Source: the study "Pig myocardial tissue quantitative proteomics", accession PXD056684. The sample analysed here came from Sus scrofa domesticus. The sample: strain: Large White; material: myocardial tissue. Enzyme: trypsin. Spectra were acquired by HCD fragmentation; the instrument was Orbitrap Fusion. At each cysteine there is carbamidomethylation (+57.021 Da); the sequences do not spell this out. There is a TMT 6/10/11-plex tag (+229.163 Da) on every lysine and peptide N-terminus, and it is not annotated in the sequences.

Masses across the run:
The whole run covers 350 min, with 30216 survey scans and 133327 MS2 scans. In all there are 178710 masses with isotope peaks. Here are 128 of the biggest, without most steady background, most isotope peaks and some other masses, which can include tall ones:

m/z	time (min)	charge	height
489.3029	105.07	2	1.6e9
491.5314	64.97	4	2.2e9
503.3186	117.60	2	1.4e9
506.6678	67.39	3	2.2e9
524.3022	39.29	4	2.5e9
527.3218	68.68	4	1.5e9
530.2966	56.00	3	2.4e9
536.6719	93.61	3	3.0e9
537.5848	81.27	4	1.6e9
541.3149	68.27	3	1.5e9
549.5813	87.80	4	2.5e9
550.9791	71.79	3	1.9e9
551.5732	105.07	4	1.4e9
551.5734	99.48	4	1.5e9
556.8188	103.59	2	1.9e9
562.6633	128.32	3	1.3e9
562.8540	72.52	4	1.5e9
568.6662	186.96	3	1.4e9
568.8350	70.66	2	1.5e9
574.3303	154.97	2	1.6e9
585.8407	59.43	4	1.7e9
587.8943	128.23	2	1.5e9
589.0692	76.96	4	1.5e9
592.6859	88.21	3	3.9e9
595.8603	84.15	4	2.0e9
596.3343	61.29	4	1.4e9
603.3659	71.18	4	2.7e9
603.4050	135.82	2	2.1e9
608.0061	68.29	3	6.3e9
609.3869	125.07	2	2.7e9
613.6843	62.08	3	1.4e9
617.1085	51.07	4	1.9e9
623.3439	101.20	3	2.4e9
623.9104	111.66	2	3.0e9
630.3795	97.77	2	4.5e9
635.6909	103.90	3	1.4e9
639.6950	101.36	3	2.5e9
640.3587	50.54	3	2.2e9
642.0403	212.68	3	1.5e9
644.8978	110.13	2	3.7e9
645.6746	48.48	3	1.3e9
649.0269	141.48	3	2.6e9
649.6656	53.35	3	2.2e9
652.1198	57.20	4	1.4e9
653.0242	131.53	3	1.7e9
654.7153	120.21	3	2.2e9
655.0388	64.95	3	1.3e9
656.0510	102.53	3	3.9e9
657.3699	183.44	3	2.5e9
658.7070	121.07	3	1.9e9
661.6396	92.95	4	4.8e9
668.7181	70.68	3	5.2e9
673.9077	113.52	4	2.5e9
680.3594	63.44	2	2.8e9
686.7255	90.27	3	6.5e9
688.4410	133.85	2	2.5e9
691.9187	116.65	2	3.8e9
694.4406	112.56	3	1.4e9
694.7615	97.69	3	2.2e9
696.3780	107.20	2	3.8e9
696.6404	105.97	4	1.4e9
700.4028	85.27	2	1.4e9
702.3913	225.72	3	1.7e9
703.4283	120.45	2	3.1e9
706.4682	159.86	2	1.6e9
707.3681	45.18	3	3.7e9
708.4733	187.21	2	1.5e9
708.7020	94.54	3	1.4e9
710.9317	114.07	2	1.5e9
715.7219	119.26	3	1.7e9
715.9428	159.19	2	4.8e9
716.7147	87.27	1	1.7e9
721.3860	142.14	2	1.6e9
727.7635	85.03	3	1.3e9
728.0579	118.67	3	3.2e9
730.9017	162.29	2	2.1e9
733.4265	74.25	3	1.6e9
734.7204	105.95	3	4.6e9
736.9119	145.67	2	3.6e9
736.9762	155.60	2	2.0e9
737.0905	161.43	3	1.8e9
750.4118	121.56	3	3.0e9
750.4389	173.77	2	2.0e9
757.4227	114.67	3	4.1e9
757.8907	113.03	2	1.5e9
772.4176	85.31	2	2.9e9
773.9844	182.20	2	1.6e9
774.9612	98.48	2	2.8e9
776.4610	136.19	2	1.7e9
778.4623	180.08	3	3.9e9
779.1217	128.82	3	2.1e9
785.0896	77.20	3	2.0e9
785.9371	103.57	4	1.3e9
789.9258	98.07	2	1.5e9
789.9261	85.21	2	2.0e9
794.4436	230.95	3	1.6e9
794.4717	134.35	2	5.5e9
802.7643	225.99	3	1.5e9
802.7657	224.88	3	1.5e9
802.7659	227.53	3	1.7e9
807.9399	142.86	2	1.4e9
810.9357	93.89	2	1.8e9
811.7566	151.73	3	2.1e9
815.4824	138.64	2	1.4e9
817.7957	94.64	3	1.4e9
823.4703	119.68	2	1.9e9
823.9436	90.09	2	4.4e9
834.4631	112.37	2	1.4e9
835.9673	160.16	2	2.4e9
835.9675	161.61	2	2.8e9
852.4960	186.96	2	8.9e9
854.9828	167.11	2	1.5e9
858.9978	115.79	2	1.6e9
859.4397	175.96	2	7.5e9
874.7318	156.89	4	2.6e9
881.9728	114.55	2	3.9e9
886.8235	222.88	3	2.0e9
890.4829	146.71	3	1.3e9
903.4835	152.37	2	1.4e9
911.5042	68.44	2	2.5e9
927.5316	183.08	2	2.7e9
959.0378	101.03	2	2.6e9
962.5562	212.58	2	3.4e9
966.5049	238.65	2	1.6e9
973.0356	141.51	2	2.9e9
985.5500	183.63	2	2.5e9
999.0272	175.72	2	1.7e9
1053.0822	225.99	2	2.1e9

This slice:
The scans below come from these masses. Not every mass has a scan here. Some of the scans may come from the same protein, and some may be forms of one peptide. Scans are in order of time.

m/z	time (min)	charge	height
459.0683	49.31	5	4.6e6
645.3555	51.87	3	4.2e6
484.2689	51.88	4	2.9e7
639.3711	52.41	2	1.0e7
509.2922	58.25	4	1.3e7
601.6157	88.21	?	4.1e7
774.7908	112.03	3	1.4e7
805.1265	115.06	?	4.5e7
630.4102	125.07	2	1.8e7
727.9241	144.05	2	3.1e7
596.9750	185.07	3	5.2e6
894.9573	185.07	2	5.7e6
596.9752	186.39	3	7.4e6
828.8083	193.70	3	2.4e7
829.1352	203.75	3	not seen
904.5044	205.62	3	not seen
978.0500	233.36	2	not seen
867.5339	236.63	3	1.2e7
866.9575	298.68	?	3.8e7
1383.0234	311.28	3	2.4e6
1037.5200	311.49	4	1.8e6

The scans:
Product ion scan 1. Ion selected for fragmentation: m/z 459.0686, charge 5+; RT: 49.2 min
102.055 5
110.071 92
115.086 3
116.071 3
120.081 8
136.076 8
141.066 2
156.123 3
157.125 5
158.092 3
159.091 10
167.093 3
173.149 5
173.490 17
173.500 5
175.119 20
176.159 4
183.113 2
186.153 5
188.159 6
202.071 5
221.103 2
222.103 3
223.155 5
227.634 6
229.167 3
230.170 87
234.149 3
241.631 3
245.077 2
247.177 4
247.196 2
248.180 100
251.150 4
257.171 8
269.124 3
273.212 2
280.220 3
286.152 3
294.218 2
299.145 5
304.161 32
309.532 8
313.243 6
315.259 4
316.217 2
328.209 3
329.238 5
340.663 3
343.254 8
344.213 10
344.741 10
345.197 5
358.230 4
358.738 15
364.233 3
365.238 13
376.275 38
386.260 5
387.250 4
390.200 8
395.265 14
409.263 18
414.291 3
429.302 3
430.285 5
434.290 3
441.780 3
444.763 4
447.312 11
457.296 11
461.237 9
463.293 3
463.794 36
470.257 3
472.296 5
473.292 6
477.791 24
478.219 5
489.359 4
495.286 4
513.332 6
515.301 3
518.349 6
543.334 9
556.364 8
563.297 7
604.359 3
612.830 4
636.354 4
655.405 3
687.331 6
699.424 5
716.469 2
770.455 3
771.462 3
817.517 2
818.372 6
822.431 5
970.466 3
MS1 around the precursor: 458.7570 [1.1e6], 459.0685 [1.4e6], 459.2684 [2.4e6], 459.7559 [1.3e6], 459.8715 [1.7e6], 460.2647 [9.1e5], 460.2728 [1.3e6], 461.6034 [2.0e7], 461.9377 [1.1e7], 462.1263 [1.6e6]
Proposed sequence: KETHIVWYKDER, probability 99%
Fragment matches: {"Imm-E": 102.055, "Imm-H": 110.071, "Imm-Y": 136.076, "y1-NH3": 158.092, "Imm-W": 159.091, "y1": 175.119, "whole tag": 230.170, "y2-H2O": 286.152, "b1^2+": 294.218, "y2": 304.161, "b2^2+": 358.738, "b3^2+": 409.263, "y5^2+": 470.257, "b4^2+": 477.791, "y6^2+": 563.297, "y7^2+": 612.830, "internal YKD": 636.354, "b2": 716.469, "b3": 817.517, "internal WYKD": 822.431}

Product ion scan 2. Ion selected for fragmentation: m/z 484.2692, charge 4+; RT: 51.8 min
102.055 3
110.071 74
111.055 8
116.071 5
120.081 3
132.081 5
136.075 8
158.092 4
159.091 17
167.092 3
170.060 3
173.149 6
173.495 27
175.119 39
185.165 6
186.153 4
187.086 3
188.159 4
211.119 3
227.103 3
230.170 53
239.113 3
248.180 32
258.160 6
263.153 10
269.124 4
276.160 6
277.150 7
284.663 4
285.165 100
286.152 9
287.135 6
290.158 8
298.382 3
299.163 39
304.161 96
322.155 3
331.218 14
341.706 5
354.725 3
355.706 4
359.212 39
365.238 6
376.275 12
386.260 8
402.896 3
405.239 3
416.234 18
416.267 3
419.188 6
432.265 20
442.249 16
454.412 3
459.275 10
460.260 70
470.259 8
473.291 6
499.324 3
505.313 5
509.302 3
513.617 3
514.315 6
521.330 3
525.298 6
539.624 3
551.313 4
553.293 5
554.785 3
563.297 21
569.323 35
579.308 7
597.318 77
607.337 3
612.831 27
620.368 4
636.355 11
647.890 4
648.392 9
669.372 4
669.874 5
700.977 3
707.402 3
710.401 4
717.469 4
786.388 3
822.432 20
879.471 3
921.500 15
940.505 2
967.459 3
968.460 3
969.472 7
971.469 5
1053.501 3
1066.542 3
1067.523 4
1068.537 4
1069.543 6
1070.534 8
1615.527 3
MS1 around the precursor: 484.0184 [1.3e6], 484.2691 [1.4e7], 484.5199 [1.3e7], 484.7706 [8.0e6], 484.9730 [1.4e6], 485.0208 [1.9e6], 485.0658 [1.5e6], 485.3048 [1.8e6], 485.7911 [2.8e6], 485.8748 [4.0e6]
Relative to scan 1, the neutral mass is about 357.26 Da lighter. The peaks in common include scan 1's y1, y2, y5^2+, y6^2+ and y7^2+. Shifted by that mass, divided by the ion's charge: scan 1's b2 to 359.212 (b1 here), b3 to 460.260 (b2 here), b4^2+ to 299.163 (b3^2+ here).
Proposed sequence: ETHIVWYKDER, probability 99%
Fragment matches: {"Imm-E": 102.055, "Imm-H": 110.071, "Imm-Y": 136.075, "y1-NH3": 158.092, "Imm-W": 159.091, "y1": 175.119, "internal TH-CO": 211.119, "whole tag": 230.170, "internal TH": 239.113, "y2-H2O": 286.152, "y2-NH3": 287.135, "b3-H2O^2+": 290.158, "b3^2+": 299.163, "y2": 304.161, "a1": 331.218, "b4^2+": 355.706, "b1": 359.212, "b5^2+": 405.239, "y3": 419.188, "a2": 432.265, "b2-H2O": 442.249, "b2": 460.260, "y5^2+": 470.259, "internal KD": 473.291, "internal YK": 521.330, "y6-NH3^2+": 554.785, "y6^2+": 563.297, "a3": 569.323, "b3-H2O": 579.308, "b3": 597.318, "y7^2+": 612.831, "internal YKD": 636.355, "y8^2+": 669.372, "y8^2+ iso1": 669.874, "internal WYK": 707.402, "b4": 710.401, "internal WYKD": 822.432, "y5-H2O": 921.500}

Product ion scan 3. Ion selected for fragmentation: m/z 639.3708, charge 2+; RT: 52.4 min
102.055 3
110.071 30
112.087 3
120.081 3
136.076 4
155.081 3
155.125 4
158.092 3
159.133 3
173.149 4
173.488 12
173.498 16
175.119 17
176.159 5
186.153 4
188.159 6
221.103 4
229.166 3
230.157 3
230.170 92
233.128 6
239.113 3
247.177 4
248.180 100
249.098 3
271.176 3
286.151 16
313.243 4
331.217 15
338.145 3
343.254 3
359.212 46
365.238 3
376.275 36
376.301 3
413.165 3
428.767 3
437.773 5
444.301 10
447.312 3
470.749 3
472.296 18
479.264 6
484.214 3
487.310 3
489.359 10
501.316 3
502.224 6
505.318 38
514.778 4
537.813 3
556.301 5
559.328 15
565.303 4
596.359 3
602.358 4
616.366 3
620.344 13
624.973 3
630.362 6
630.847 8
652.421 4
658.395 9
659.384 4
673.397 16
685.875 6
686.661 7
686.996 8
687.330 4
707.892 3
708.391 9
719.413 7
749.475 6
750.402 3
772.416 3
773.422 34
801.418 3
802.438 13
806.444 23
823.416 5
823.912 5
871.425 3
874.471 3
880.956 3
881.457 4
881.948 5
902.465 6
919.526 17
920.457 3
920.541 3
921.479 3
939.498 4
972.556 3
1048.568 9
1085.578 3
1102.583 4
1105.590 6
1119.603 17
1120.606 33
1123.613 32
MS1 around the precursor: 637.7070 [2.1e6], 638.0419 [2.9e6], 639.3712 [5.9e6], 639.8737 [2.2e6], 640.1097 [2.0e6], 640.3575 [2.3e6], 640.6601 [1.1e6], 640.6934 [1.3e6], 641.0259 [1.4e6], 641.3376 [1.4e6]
Proposed sequence: EISVDEK, probability 99%
Fragment matches: {"Imm-E": 102.055, "whole tag": 230.170, "a1": 331.217, "b1": 359.212, "y1": 376.275, "a2": 444.301, "b2": 472.296, "y2-H2O": 487.310, "y2": 505.318, "b3": 559.328, "y3": 620.344, "parent-H2O^2+": 630.362, "b4": 658.395, "y4": 719.413, "b5": 773.422, "y5": 806.444, "a6": 874.471, "b6": 902.465, "y6": 919.526}

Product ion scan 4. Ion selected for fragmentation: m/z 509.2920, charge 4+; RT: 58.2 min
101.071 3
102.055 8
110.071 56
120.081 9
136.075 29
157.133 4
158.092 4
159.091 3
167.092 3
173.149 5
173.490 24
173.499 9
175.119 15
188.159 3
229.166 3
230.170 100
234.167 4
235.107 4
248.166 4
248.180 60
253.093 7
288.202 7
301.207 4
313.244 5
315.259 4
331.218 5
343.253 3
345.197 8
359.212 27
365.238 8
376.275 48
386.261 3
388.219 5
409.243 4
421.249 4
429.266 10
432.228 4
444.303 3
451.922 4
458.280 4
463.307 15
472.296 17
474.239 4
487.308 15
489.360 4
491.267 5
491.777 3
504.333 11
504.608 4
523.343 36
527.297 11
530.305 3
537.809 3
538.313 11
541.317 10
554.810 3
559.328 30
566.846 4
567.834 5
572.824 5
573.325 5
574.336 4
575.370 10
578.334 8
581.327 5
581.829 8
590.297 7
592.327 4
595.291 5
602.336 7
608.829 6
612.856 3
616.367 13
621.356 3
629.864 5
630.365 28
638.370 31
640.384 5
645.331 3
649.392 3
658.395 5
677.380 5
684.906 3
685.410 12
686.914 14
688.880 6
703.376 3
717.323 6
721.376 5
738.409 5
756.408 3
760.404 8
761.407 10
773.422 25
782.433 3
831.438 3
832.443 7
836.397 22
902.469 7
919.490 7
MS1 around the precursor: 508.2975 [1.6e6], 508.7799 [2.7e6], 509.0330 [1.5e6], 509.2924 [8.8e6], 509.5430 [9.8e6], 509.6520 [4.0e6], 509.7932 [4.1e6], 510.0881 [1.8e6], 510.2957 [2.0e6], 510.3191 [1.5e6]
Against scan 3, this peptide measures about 756.41 Da heavier. The peaks in common include that scan's b1, b2, b3, b4, b5, b6 and y1.
Proposed sequence: EISVDEKHDFK, probability 99%
Fragment matches: {"Imm-E": 102.055, "Imm-H": 110.071, "Imm-F": 120.081, "whole tag": 230.170, "a1": 331.218, "b1": 359.212, "y1": 376.275, "y4^2+": 388.219, "y6^3+": 421.249, "a2": 444.303, "b2": 472.296, "b9^3+": 504.608, "y2": 523.343, "b3-H2O": 541.317, "b3": 559.328, "y5^2+": 566.846, "internal DEK": 602.336, "b7^2+": 630.365, "y3": 638.370, "b4-H2O": 640.384, "b4": 658.395, "y7^2+": 688.880, "y8^2+": 738.409, "b9^2+": 756.408, "b5": 773.422, "b6": 902.469}

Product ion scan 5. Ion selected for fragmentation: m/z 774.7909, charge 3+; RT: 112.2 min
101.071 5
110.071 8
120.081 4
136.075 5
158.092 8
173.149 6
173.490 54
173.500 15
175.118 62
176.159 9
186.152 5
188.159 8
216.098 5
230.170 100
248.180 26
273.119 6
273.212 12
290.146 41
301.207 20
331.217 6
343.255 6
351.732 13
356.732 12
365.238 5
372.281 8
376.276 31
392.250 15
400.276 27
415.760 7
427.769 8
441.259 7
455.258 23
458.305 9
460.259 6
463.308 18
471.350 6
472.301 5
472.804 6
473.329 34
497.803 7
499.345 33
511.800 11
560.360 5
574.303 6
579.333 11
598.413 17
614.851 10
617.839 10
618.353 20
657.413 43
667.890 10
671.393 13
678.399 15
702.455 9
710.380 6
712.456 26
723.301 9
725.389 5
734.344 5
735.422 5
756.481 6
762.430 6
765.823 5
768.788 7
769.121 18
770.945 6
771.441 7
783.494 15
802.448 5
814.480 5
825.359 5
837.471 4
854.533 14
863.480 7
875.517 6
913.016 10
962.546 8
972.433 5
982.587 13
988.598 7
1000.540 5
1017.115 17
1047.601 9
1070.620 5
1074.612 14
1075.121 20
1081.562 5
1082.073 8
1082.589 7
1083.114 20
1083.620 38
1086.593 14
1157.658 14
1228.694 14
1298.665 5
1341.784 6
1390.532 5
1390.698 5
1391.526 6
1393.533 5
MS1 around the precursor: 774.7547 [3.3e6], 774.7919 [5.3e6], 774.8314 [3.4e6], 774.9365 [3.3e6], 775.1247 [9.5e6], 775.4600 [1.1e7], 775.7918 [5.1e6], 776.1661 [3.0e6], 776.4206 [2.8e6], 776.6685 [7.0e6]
Proposed sequence: KDAGIYEVILKDDR, probability 99%
Fragment matches: {"Imm-Y": 136.075, "y1-NH3": 158.092, "y1": 175.118, "whole tag": 230.170, "y2-NH3": 273.119, "y2": 290.146, "b2^2+": 351.732, "b4^2+": 415.760, "b5^2+": 472.301, "b7^2+": 618.353, "b8^2+": 667.890, "b2": 702.455, "y4": 762.430, "parent-H2O^3+": 768.788, "parent-NH3^3+": 769.121, "y12-NH3^2+": 802.448, "y5": 875.517, "y6": 988.598, "b12^2+": 1017.115}

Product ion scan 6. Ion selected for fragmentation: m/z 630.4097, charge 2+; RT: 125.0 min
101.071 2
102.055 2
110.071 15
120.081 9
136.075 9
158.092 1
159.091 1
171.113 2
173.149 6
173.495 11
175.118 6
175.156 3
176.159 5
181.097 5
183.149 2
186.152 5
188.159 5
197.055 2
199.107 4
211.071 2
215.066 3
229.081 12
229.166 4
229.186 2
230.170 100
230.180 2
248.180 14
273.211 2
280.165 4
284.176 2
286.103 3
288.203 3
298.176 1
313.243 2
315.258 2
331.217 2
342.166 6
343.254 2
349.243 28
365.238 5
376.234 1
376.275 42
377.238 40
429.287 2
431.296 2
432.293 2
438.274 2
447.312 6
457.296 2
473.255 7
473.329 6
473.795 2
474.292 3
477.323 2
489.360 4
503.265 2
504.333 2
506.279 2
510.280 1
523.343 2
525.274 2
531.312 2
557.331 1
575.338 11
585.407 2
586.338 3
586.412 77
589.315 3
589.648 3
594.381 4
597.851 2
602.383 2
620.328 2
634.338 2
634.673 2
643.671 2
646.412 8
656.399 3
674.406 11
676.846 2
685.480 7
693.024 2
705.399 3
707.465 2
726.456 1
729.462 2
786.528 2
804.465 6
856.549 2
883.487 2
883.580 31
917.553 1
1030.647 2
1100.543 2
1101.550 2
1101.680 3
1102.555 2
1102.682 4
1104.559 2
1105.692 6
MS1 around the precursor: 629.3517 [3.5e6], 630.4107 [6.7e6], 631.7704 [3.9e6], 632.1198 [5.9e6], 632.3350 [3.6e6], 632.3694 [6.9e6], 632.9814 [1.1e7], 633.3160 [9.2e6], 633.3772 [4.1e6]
Proposed sequence: FPTVPIK, probability 99%
Fragment matches: {"Imm-F": 120.081, "internal PT-CO": 171.113, "internal PT-H2O": 181.097, "internal PT": 199.107, "whole tag": 230.170, "internal PTV-H2O": 280.165, "internal PTV": 298.176, "a1": 349.243, "y1": 376.275, "b1": 377.238, "b2": 474.292, "y2": 489.360, "b3-H2O": 557.331, "b3": 575.338, "y3": 586.412, "a4": 646.412, "b4-H2O": 656.399, "b4": 674.406, "y4": 685.480, "y5": 786.528, "y6": 883.580}

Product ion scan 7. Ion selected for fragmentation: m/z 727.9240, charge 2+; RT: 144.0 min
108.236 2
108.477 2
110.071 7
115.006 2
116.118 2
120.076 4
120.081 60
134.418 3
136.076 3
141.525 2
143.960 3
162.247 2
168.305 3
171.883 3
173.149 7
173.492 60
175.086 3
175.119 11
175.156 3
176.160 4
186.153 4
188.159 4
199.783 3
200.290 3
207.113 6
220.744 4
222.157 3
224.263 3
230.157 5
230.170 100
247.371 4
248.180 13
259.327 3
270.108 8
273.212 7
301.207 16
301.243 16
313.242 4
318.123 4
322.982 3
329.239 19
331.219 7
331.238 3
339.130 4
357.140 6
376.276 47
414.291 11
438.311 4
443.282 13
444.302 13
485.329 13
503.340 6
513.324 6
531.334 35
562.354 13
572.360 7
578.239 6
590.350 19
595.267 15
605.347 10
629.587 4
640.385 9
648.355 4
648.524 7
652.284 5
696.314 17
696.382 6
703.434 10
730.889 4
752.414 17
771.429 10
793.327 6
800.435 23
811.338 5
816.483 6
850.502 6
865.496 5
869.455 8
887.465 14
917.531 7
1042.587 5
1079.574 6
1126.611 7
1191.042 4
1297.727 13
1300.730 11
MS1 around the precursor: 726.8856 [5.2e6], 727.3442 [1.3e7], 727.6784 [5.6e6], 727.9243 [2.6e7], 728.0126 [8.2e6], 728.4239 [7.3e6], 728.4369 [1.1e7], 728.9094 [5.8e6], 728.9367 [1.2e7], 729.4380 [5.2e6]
Proposed sequence: VNFIFNDK, probability 99%
Fragment matches: {"Imm-F": 120.081, "whole tag": 230.170, "a1": 301.243, "b1": 329.239, "y1": 376.276, "b2": 443.282, "a3": 562.354, "b3": 590.350, "y3": 605.347, "b4": 703.434, "y4": 752.414, "b5": 850.502, "y5": 865.496, "b7": 1079.574, "y7": 1126.611}
Likely also present: TLSPGDSFSTFDTPYCR, 3+, precursor 727.34. Ions: y1 175.119, b2 444.302, b3 531.334, y4 595.267, y5 696.314, b6 800.435, y6 811.338, b7 887.465

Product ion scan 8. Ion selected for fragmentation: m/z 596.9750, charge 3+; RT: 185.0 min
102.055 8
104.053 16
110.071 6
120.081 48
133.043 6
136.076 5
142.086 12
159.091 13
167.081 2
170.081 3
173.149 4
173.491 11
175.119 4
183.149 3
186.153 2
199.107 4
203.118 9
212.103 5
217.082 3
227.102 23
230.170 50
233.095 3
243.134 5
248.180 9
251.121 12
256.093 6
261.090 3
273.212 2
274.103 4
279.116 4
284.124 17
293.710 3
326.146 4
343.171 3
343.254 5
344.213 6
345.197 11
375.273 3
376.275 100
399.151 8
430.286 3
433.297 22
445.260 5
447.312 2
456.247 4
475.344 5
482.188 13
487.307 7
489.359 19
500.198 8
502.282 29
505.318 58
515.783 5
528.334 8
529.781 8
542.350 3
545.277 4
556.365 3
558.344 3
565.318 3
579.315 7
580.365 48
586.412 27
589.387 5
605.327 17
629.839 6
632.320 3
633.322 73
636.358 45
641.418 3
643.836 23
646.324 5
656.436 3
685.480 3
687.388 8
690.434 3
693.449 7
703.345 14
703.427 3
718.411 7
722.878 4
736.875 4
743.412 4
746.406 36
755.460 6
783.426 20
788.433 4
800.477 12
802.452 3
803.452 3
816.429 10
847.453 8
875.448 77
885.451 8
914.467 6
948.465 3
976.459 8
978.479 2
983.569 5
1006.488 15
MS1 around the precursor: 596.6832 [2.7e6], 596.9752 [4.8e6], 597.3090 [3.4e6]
Proposed sequence: NTGMIEMFMEK, probability 99%
Fragment matches: {"Imm-E": 102.055, "Imm-M": 104.053, "Imm-F": 120.081, "whole tag": 230.170, "internal EM-CO": 233.095, "internal IE": 243.134, "internal MF-CO": 251.121, "internal EM": 261.090, "internal MF": 279.116, "b1": 344.213, "y1": 376.275, "b2": 445.260, "y2-H2O": 487.307, "b3": 502.282, "y2": 505.318, "a4": 605.327, "b4": 633.322, "y3": 636.358, "a5": 718.411, "b5": 746.406, "y4": 783.426, "a6": 847.453, "b6": 875.448, "y5": 914.467, "b7": 1006.488}
Likely also present: LGQLNIDISNIK, 3+, precursor 596.03. Ions: y2 489.359, b3 528.334, b4 641.418, y4 690.434, b5 755.460, b7 983.569

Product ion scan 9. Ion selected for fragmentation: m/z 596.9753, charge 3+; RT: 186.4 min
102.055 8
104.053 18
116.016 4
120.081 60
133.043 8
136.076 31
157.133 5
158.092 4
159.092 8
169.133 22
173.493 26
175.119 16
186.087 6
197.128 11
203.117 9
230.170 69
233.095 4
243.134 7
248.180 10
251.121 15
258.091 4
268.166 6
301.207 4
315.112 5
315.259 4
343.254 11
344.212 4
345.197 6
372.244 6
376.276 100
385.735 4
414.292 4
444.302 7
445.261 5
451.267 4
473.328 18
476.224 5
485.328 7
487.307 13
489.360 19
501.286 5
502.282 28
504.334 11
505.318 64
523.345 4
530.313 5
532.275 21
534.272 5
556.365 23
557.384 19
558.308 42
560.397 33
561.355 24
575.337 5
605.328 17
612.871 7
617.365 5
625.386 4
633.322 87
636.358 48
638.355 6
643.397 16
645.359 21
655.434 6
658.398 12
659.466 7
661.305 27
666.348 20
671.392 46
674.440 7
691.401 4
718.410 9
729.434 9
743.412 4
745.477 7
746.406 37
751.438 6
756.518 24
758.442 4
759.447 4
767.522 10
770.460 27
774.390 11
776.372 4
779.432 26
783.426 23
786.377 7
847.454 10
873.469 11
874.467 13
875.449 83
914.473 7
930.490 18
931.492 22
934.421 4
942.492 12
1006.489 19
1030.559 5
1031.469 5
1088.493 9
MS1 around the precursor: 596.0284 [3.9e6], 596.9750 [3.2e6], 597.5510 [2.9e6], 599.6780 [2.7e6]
Same precursor as scan 8. Recurring here: scan 8's b5, b6, b7, y1, y2, y3, y4 and y5.
Proposed sequence: NTGMIEMFMEK, probability 99%
Fragment matches: {"Imm-E": 102.055, "Imm-M": 104.053, "Imm-F": 120.081, "whole tag": 230.170, "b1": 344.212, "y1": 376.276, "b2": 445.261, "y2-H2O": 487.307, "b3": 502.282, "y2": 505.318, "a4": 605.328, "b4": 633.322, "y3": 636.358, "a5": 718.410, "b5": 746.406, "y4": 783.426, "a6": 847.454, "b6": 875.449, "y5": 914.473, "b7": 1006.489}
Likely also present: AACLLDGVPVALK, 3+, precursor 595.69. Ions: b2 372.244, y2 489.360, b3 532.275, y3 560.397, b4 645.359, y4 659.466, y5 756.518, b5 758.442, b6 873.469, b7 930.490

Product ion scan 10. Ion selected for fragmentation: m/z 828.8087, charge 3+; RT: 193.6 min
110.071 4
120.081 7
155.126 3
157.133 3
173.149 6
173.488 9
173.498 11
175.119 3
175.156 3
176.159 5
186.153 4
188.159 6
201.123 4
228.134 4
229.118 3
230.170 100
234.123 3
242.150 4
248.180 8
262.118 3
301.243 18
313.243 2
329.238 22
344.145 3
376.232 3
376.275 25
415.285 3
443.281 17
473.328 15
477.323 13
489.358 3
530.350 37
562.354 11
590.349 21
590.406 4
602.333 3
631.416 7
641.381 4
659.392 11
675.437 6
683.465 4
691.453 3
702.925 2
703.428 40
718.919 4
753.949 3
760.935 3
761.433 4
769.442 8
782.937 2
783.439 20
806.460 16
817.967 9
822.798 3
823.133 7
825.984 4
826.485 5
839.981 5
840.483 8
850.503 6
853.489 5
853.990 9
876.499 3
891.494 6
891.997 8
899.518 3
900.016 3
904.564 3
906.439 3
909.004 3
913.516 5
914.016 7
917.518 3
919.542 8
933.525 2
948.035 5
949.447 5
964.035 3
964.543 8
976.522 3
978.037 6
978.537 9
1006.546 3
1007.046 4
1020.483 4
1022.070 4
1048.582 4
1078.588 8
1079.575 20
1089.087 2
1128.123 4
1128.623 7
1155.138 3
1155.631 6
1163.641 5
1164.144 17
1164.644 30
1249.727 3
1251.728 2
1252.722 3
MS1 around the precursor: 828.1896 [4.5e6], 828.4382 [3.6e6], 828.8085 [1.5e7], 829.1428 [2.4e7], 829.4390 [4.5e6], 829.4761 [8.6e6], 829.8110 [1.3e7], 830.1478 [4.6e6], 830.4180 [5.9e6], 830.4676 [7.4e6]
Against scan 7, this peptide measures about 1029.57 Da heavier. Recurring here: scan 7's b1, b2, b3, b4, b5, b7 and y1.
Proposed sequence: VNFIFNDKEIFEGPK, probability 99%
Fragment matches: {"Imm-F": 120.081, "whole tag": 230.170, "internal NF-CO": 234.123, "internal NF": 262.118, "a1": 301.243, "b1": 329.238, "y1": 376.275, "a2": 415.285, "b2": 443.281, "y2": 473.328, "y3": 530.350, "a3": 562.354, "b3": 590.349, "internal DKE": 602.333, "y4-H2O": 641.381, "y4": 659.392, "a4": 675.437, "b4": 703.428, "b8^2+": 718.919, "y9^2+": 760.935, "y9^2+ iso1": 761.433, "b9^2+": 783.439, "y5": 806.460, "y10^2+": 817.967, "parent-H2O^3+": 822.798, "parent-NH3^3+": 823.133, "b10^2+": 839.981, "b10^2+ iso1": 840.483, "b5": 850.503, "y11^2+": 891.494, "y11^2+ iso1": 891.997, "b11^2+": 913.516, "b11^2+ iso1": 914.016, "y6": 919.542, "y12^2+": 948.035, "b6": 964.543, "b12^2+": 978.037, "b12^2+ iso1": 978.537, "b13^2+": 1006.546, "b13^2+ iso1": 1007.046, "y7": 1048.582, "y14^2+": 1078.588, "b7": 1079.575}

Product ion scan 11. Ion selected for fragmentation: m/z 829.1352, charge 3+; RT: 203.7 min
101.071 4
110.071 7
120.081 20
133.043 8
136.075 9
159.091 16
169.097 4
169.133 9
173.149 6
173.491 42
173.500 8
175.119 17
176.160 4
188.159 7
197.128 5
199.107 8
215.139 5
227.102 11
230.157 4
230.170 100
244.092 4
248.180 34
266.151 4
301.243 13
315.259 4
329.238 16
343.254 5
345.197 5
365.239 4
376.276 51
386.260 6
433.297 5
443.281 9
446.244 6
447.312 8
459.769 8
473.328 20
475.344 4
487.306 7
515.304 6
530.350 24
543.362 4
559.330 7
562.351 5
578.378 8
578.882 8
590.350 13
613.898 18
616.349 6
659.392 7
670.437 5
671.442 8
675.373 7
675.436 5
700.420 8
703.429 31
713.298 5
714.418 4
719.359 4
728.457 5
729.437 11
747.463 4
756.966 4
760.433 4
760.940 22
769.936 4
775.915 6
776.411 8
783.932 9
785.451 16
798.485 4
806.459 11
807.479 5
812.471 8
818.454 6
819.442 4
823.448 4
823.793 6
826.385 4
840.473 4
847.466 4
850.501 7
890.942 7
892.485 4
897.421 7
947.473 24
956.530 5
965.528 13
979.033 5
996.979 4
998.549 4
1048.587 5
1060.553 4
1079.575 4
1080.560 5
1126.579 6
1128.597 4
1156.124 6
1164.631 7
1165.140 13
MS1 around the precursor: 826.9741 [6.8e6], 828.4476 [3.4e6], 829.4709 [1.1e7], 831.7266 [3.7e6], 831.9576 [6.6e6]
Compared with scan 10, this peptide measures about 0.98 Da heavier. Shared peaks include that scan's b5, y1, y2, y3, y4, y5, y7 and y9^2+. Shifted by that mass, divided by the ion's charge: scan 10's b6 to 965.528, b7 to 1080.560, b9^2+ to 783.932, b10^2+ to 840.473, y10^2+ to 818.454.
Proposed sequence: VNFIFN[Deamidated]DKEIFEGPK, probability 99%
Fragment matches: {"Imm-F": 120.081, "whole tag": 230.170, "a1": 301.243, "b1": 329.238, "y1": 376.276, "b2": 443.281, "y2": 473.328, "y3": 530.350, "a3": 562.351, "b3": 590.350, "y4": 659.392, "a4": 675.436, "b4": 703.429, "internal KEIF": 747.463, "y9^2+": 760.940, "b9^2+": 783.932, "y5": 806.459, "y10^2+": 818.454, "b10^2+": 840.473, "b5": 850.501, "b6": 965.528, "y7": 1048.587, "b7": 1080.560}

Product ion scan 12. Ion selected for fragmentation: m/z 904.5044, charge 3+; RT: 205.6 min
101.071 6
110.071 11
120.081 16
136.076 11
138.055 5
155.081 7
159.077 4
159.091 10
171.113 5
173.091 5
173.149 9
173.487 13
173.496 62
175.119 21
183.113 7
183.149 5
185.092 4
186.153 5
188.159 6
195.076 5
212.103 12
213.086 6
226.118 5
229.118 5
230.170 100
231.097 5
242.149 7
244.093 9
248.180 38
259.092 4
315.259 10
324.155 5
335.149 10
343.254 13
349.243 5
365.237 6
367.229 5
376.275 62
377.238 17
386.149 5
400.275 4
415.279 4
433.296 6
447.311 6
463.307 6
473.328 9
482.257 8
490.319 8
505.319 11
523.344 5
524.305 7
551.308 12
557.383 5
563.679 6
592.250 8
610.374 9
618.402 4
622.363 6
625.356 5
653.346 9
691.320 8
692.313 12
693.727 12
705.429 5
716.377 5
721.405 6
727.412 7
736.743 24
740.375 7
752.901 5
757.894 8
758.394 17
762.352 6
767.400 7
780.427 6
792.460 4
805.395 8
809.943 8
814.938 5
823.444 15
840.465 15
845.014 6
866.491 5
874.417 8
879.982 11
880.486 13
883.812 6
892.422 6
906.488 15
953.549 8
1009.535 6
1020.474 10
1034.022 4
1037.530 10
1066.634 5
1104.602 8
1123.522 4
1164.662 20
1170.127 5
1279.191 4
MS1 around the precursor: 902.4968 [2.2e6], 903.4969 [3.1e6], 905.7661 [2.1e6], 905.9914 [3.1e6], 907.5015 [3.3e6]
Proposed sequence: HDFKDGICTLLITEFSK, probability 99%
Fragment matches: {"Imm-H": 110.071, "Imm-F": 120.081, "whole tag": 230.170, "b1": 367.229, "y1": 376.275, "y2": 463.307, "b2": 482.257, "b5^2+": 551.308, "y3": 610.374, "b8^2+": 716.377, "y4-H2O": 721.405, "b9-H2O^2+": 757.894, "b10^2+": 823.444, "y5": 840.465, "b11^2+": 879.982, "b11^2+ iso1": 880.486, "y6": 953.549, "y7": 1066.634}

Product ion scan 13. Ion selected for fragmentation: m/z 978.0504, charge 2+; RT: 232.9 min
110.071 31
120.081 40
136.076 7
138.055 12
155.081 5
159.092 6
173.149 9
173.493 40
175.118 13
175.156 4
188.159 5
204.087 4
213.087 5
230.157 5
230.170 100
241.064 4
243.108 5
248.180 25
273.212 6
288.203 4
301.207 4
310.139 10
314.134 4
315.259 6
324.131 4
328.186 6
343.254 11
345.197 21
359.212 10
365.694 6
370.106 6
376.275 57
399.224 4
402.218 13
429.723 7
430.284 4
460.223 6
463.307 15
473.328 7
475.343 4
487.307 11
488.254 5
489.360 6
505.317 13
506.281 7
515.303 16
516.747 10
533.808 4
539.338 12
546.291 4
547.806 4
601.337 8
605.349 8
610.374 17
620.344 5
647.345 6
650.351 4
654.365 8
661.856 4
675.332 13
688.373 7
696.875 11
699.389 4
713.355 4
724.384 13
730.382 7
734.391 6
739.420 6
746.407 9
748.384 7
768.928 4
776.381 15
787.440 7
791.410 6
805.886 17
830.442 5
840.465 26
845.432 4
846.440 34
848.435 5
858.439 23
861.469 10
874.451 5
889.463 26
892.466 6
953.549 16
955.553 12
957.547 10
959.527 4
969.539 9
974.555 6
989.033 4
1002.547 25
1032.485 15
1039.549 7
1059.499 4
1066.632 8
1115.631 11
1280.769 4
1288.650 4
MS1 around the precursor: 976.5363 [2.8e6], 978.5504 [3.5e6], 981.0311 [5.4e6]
Compared with scan 12, the neutral mass is about 756.41 Da lighter. The peaks in common include scan 12's y1, y2, y3, y5, y6 and y7.
Proposed sequence: DGICTLLITEFSK, probability 99%
Fragment matches: {"Imm-F": 120.081, "whole tag": 230.170, "b1": 345.197, "y1": 376.275, "b2": 402.218, "y2": 463.307, "a3": 487.307, "internal ICTL": 488.254, "b3": 515.303, "y3": 610.374, "b4": 675.332, "y4": 739.420, "a5": 748.384, "y11-NH3^2+": 768.928, "b5": 776.381, "y5": 840.465, "a6": 861.469, "b6": 889.463, "y6": 953.549, "parent-NH3^2+": 969.539, "a7": 974.555, "b7": 1002.547, "y7": 1066.632, "b8": 1115.631, "y9": 1280.769}

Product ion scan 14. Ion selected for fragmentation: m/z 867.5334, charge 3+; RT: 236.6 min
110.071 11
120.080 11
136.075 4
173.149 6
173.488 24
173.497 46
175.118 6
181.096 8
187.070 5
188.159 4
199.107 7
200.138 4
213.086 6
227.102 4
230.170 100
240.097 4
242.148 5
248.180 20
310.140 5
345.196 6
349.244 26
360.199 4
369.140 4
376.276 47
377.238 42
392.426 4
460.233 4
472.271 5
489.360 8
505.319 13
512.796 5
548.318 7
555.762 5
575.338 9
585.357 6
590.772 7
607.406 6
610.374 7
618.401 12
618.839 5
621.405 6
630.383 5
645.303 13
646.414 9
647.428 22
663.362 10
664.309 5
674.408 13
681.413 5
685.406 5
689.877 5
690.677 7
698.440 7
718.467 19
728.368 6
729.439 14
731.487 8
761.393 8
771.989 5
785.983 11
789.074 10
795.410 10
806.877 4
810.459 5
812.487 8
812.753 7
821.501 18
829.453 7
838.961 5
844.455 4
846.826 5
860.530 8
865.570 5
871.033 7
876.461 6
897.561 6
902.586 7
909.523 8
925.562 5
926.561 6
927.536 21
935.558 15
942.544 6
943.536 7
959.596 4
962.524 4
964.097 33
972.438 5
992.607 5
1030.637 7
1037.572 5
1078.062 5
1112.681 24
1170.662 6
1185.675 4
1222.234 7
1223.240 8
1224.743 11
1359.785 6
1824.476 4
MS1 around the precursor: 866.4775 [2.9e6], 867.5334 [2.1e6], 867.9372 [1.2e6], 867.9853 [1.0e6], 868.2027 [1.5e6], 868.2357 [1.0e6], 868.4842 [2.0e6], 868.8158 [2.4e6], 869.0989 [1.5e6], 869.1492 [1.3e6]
Against scan 6, this peptide measures about 1340.77 Da heavier. Shared peaks include scan 6's b1, b3, b4 and y1.
Proposed sequence: FPTVPIKSELAVEILEK, probability 99%
Fragment matches: {"Imm-F": 120.080, "whole tag": 230.170, "a1": 349.244, "y1": 376.276, "b1": 377.238, "y2": 505.319, "b3": 575.338, "y3": 618.401, "b7^2+": 621.405, "a4": 646.414, "b4": 674.408, "b9^2+": 729.439, "y4": 731.487, "b10^2+": 785.983, "b11^2+": 821.501, "y5": 860.530, "internal PTVPIK": 865.570, "b12^2+": 871.033, "internal PIKSEL": 897.561, "b13^2+": 935.558, "y6": 959.596, "y13^2+": 964.097, "y7": 1030.637, "y16^2+": 1112.681, "y10": 1359.785}
Likely also present: NQILNLTTDNANILLQIDNAR, 3+, precursor 866.15. Ions: y1 175.118, y3 360.199, b2 472.271, b3 585.357, b4 698.440, b5 812.487, y7 829.453, b6 925.562

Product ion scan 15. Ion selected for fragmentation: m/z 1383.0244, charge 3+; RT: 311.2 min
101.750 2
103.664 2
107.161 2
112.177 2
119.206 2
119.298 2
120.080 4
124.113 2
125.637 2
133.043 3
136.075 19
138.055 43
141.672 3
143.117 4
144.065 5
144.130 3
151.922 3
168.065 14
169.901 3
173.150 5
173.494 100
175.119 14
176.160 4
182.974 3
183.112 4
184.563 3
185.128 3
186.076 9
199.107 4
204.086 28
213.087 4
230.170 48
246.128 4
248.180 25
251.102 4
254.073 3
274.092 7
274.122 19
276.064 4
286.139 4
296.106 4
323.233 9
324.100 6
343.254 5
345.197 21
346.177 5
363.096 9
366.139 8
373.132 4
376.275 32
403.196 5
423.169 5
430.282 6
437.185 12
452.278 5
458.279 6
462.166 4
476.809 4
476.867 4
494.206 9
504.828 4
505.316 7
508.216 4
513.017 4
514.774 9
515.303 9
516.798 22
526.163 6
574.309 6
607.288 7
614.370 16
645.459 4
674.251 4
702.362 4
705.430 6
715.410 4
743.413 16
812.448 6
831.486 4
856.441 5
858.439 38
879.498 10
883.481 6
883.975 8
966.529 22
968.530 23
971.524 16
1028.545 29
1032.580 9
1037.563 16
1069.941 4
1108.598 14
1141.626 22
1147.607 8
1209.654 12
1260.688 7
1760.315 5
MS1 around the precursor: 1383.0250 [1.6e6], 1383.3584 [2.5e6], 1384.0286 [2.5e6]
Proposed sequence: DLGVEDLGIYSCDVTETDGIAASYLIDEEELKR, probability 99%
Fragment matches: {"Imm-C(cam)": 133.043, "Imm-Y": 136.075, "y1": 175.119, "whole tag": 230.170, "internal GVE": 286.139, "y3^2+": 323.233, "b1": 345.197, "internal SCD": 363.096, "a2": 430.282, "y5^2+": 452.278, "b2": 458.279, "internal SCDV": 462.166, "b3": 515.303, "y6^2+": 516.798, "internal YSCD": 526.163, "y7^2+": 574.309, "b4": 614.370, "y3": 645.459, "b5": 743.413, "y11^2+": 812.448, "b6": 858.439, "y13^2+": 883.481, "y13^2+ iso1": 883.975, "y15^2+": 968.530, "b7": 971.524, "b8": 1028.545, "y6": 1032.580, "b9": 1141.626, "y7": 1147.607, "y8": 1260.688}

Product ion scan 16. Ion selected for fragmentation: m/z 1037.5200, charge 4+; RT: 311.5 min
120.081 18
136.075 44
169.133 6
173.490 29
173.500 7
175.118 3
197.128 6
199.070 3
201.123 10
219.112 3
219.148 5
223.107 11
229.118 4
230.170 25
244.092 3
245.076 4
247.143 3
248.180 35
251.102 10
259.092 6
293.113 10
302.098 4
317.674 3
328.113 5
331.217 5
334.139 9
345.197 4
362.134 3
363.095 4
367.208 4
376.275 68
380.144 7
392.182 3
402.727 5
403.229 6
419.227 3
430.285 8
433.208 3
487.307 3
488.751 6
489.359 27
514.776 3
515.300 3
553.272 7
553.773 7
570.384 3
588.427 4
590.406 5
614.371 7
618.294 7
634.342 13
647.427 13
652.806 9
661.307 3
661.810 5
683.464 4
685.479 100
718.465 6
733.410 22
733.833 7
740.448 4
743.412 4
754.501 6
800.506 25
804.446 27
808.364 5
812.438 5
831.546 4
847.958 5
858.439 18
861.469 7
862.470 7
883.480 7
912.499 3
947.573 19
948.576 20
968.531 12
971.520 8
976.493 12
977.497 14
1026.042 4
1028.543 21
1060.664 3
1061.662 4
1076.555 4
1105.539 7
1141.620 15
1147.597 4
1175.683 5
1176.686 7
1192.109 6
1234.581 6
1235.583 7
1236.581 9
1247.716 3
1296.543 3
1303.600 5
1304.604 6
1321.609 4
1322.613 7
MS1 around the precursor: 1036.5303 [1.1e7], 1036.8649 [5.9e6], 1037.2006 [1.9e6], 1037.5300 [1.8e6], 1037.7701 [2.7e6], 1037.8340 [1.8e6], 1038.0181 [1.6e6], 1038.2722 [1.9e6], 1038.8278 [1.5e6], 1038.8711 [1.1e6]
The same neutral mass as scan 15, at another charge and at about the same time. Recurring here: scan 15's b7, b8, b9, y1, y7, y11^2+, y13^2+ and y15^2+.
Proposed sequence: DLGVEDLGIYSCDVTETDGIAASYLIDEEELKR, probability 99%
Fragment matches: {"Imm-Y": 136.075, "y1": 175.118, "whole tag": 230.170, "b1": 345.197, "a2": 430.285, "a3": 487.307, "b3": 515.300, "b4": 614.371, "b5": 743.412, "y11^2+": 812.438, "y12^2+": 847.958, "b6": 858.439, "y13^2+": 883.480, "y15^2+": 968.531, "b7": 971.520, "y16^2+": 1026.042, "b8": 1028.543, "y17^2+": 1076.555, "b9": 1141.620, "y7": 1147.597}

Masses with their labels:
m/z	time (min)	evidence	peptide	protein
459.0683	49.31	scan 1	KETHIVWYKDER	MYOM1
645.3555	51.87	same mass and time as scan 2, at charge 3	ETHIVWYKDER	MYOM1
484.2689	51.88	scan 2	ETHIVWYKDER	MYOM1
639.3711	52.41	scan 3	EISVDEK	MYOM1
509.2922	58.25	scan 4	EISVDEKHDFK	MYOM1
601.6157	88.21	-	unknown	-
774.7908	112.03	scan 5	KDAGIYEVILKDDR	MYOM1
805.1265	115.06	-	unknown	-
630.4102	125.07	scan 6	FPTVPIK	MYOM1
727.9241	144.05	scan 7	VNFIFNDK	MYOM1
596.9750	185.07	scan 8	NTGMIEMFMEK	MYOM1
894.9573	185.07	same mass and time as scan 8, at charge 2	NTGMIEMFMEK	MYOM1
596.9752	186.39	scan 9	NTGMIEMFMEK	MYOM1
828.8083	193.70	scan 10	VNFIFNDKEIFEGPK	MYOM1
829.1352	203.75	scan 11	VNFIFN[Deamidated]DKEIFEGPK	MYOM1
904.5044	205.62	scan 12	HDFKDGICTLLITEFSK	MYOM1
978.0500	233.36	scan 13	DGICTLLITEFSK	MYOM1
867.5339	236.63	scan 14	FPTVPIKSELAVEILEK	MYOM1
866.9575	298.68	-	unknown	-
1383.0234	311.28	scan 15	DLGVEDLGIYSCDVTETDGIAASYLIDEEELKR	MYOM1
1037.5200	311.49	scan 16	DLGVEDLGIYSCDVTETDGIAASYLIDEEELKR	MYOM1

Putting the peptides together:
- Scans 1, 2, 3, 4, 5, 6, 7, 8, 9, 10, 11, 12, 13, 14, 15 and 16: 13 peptides of Myomesin-1 (MYOM1, A0A5G2RCH7). These scans cover residues 1070-1102, 1112-1128, 1146-1160, 1168-1178 and 1256-1305 of its 1559 residues.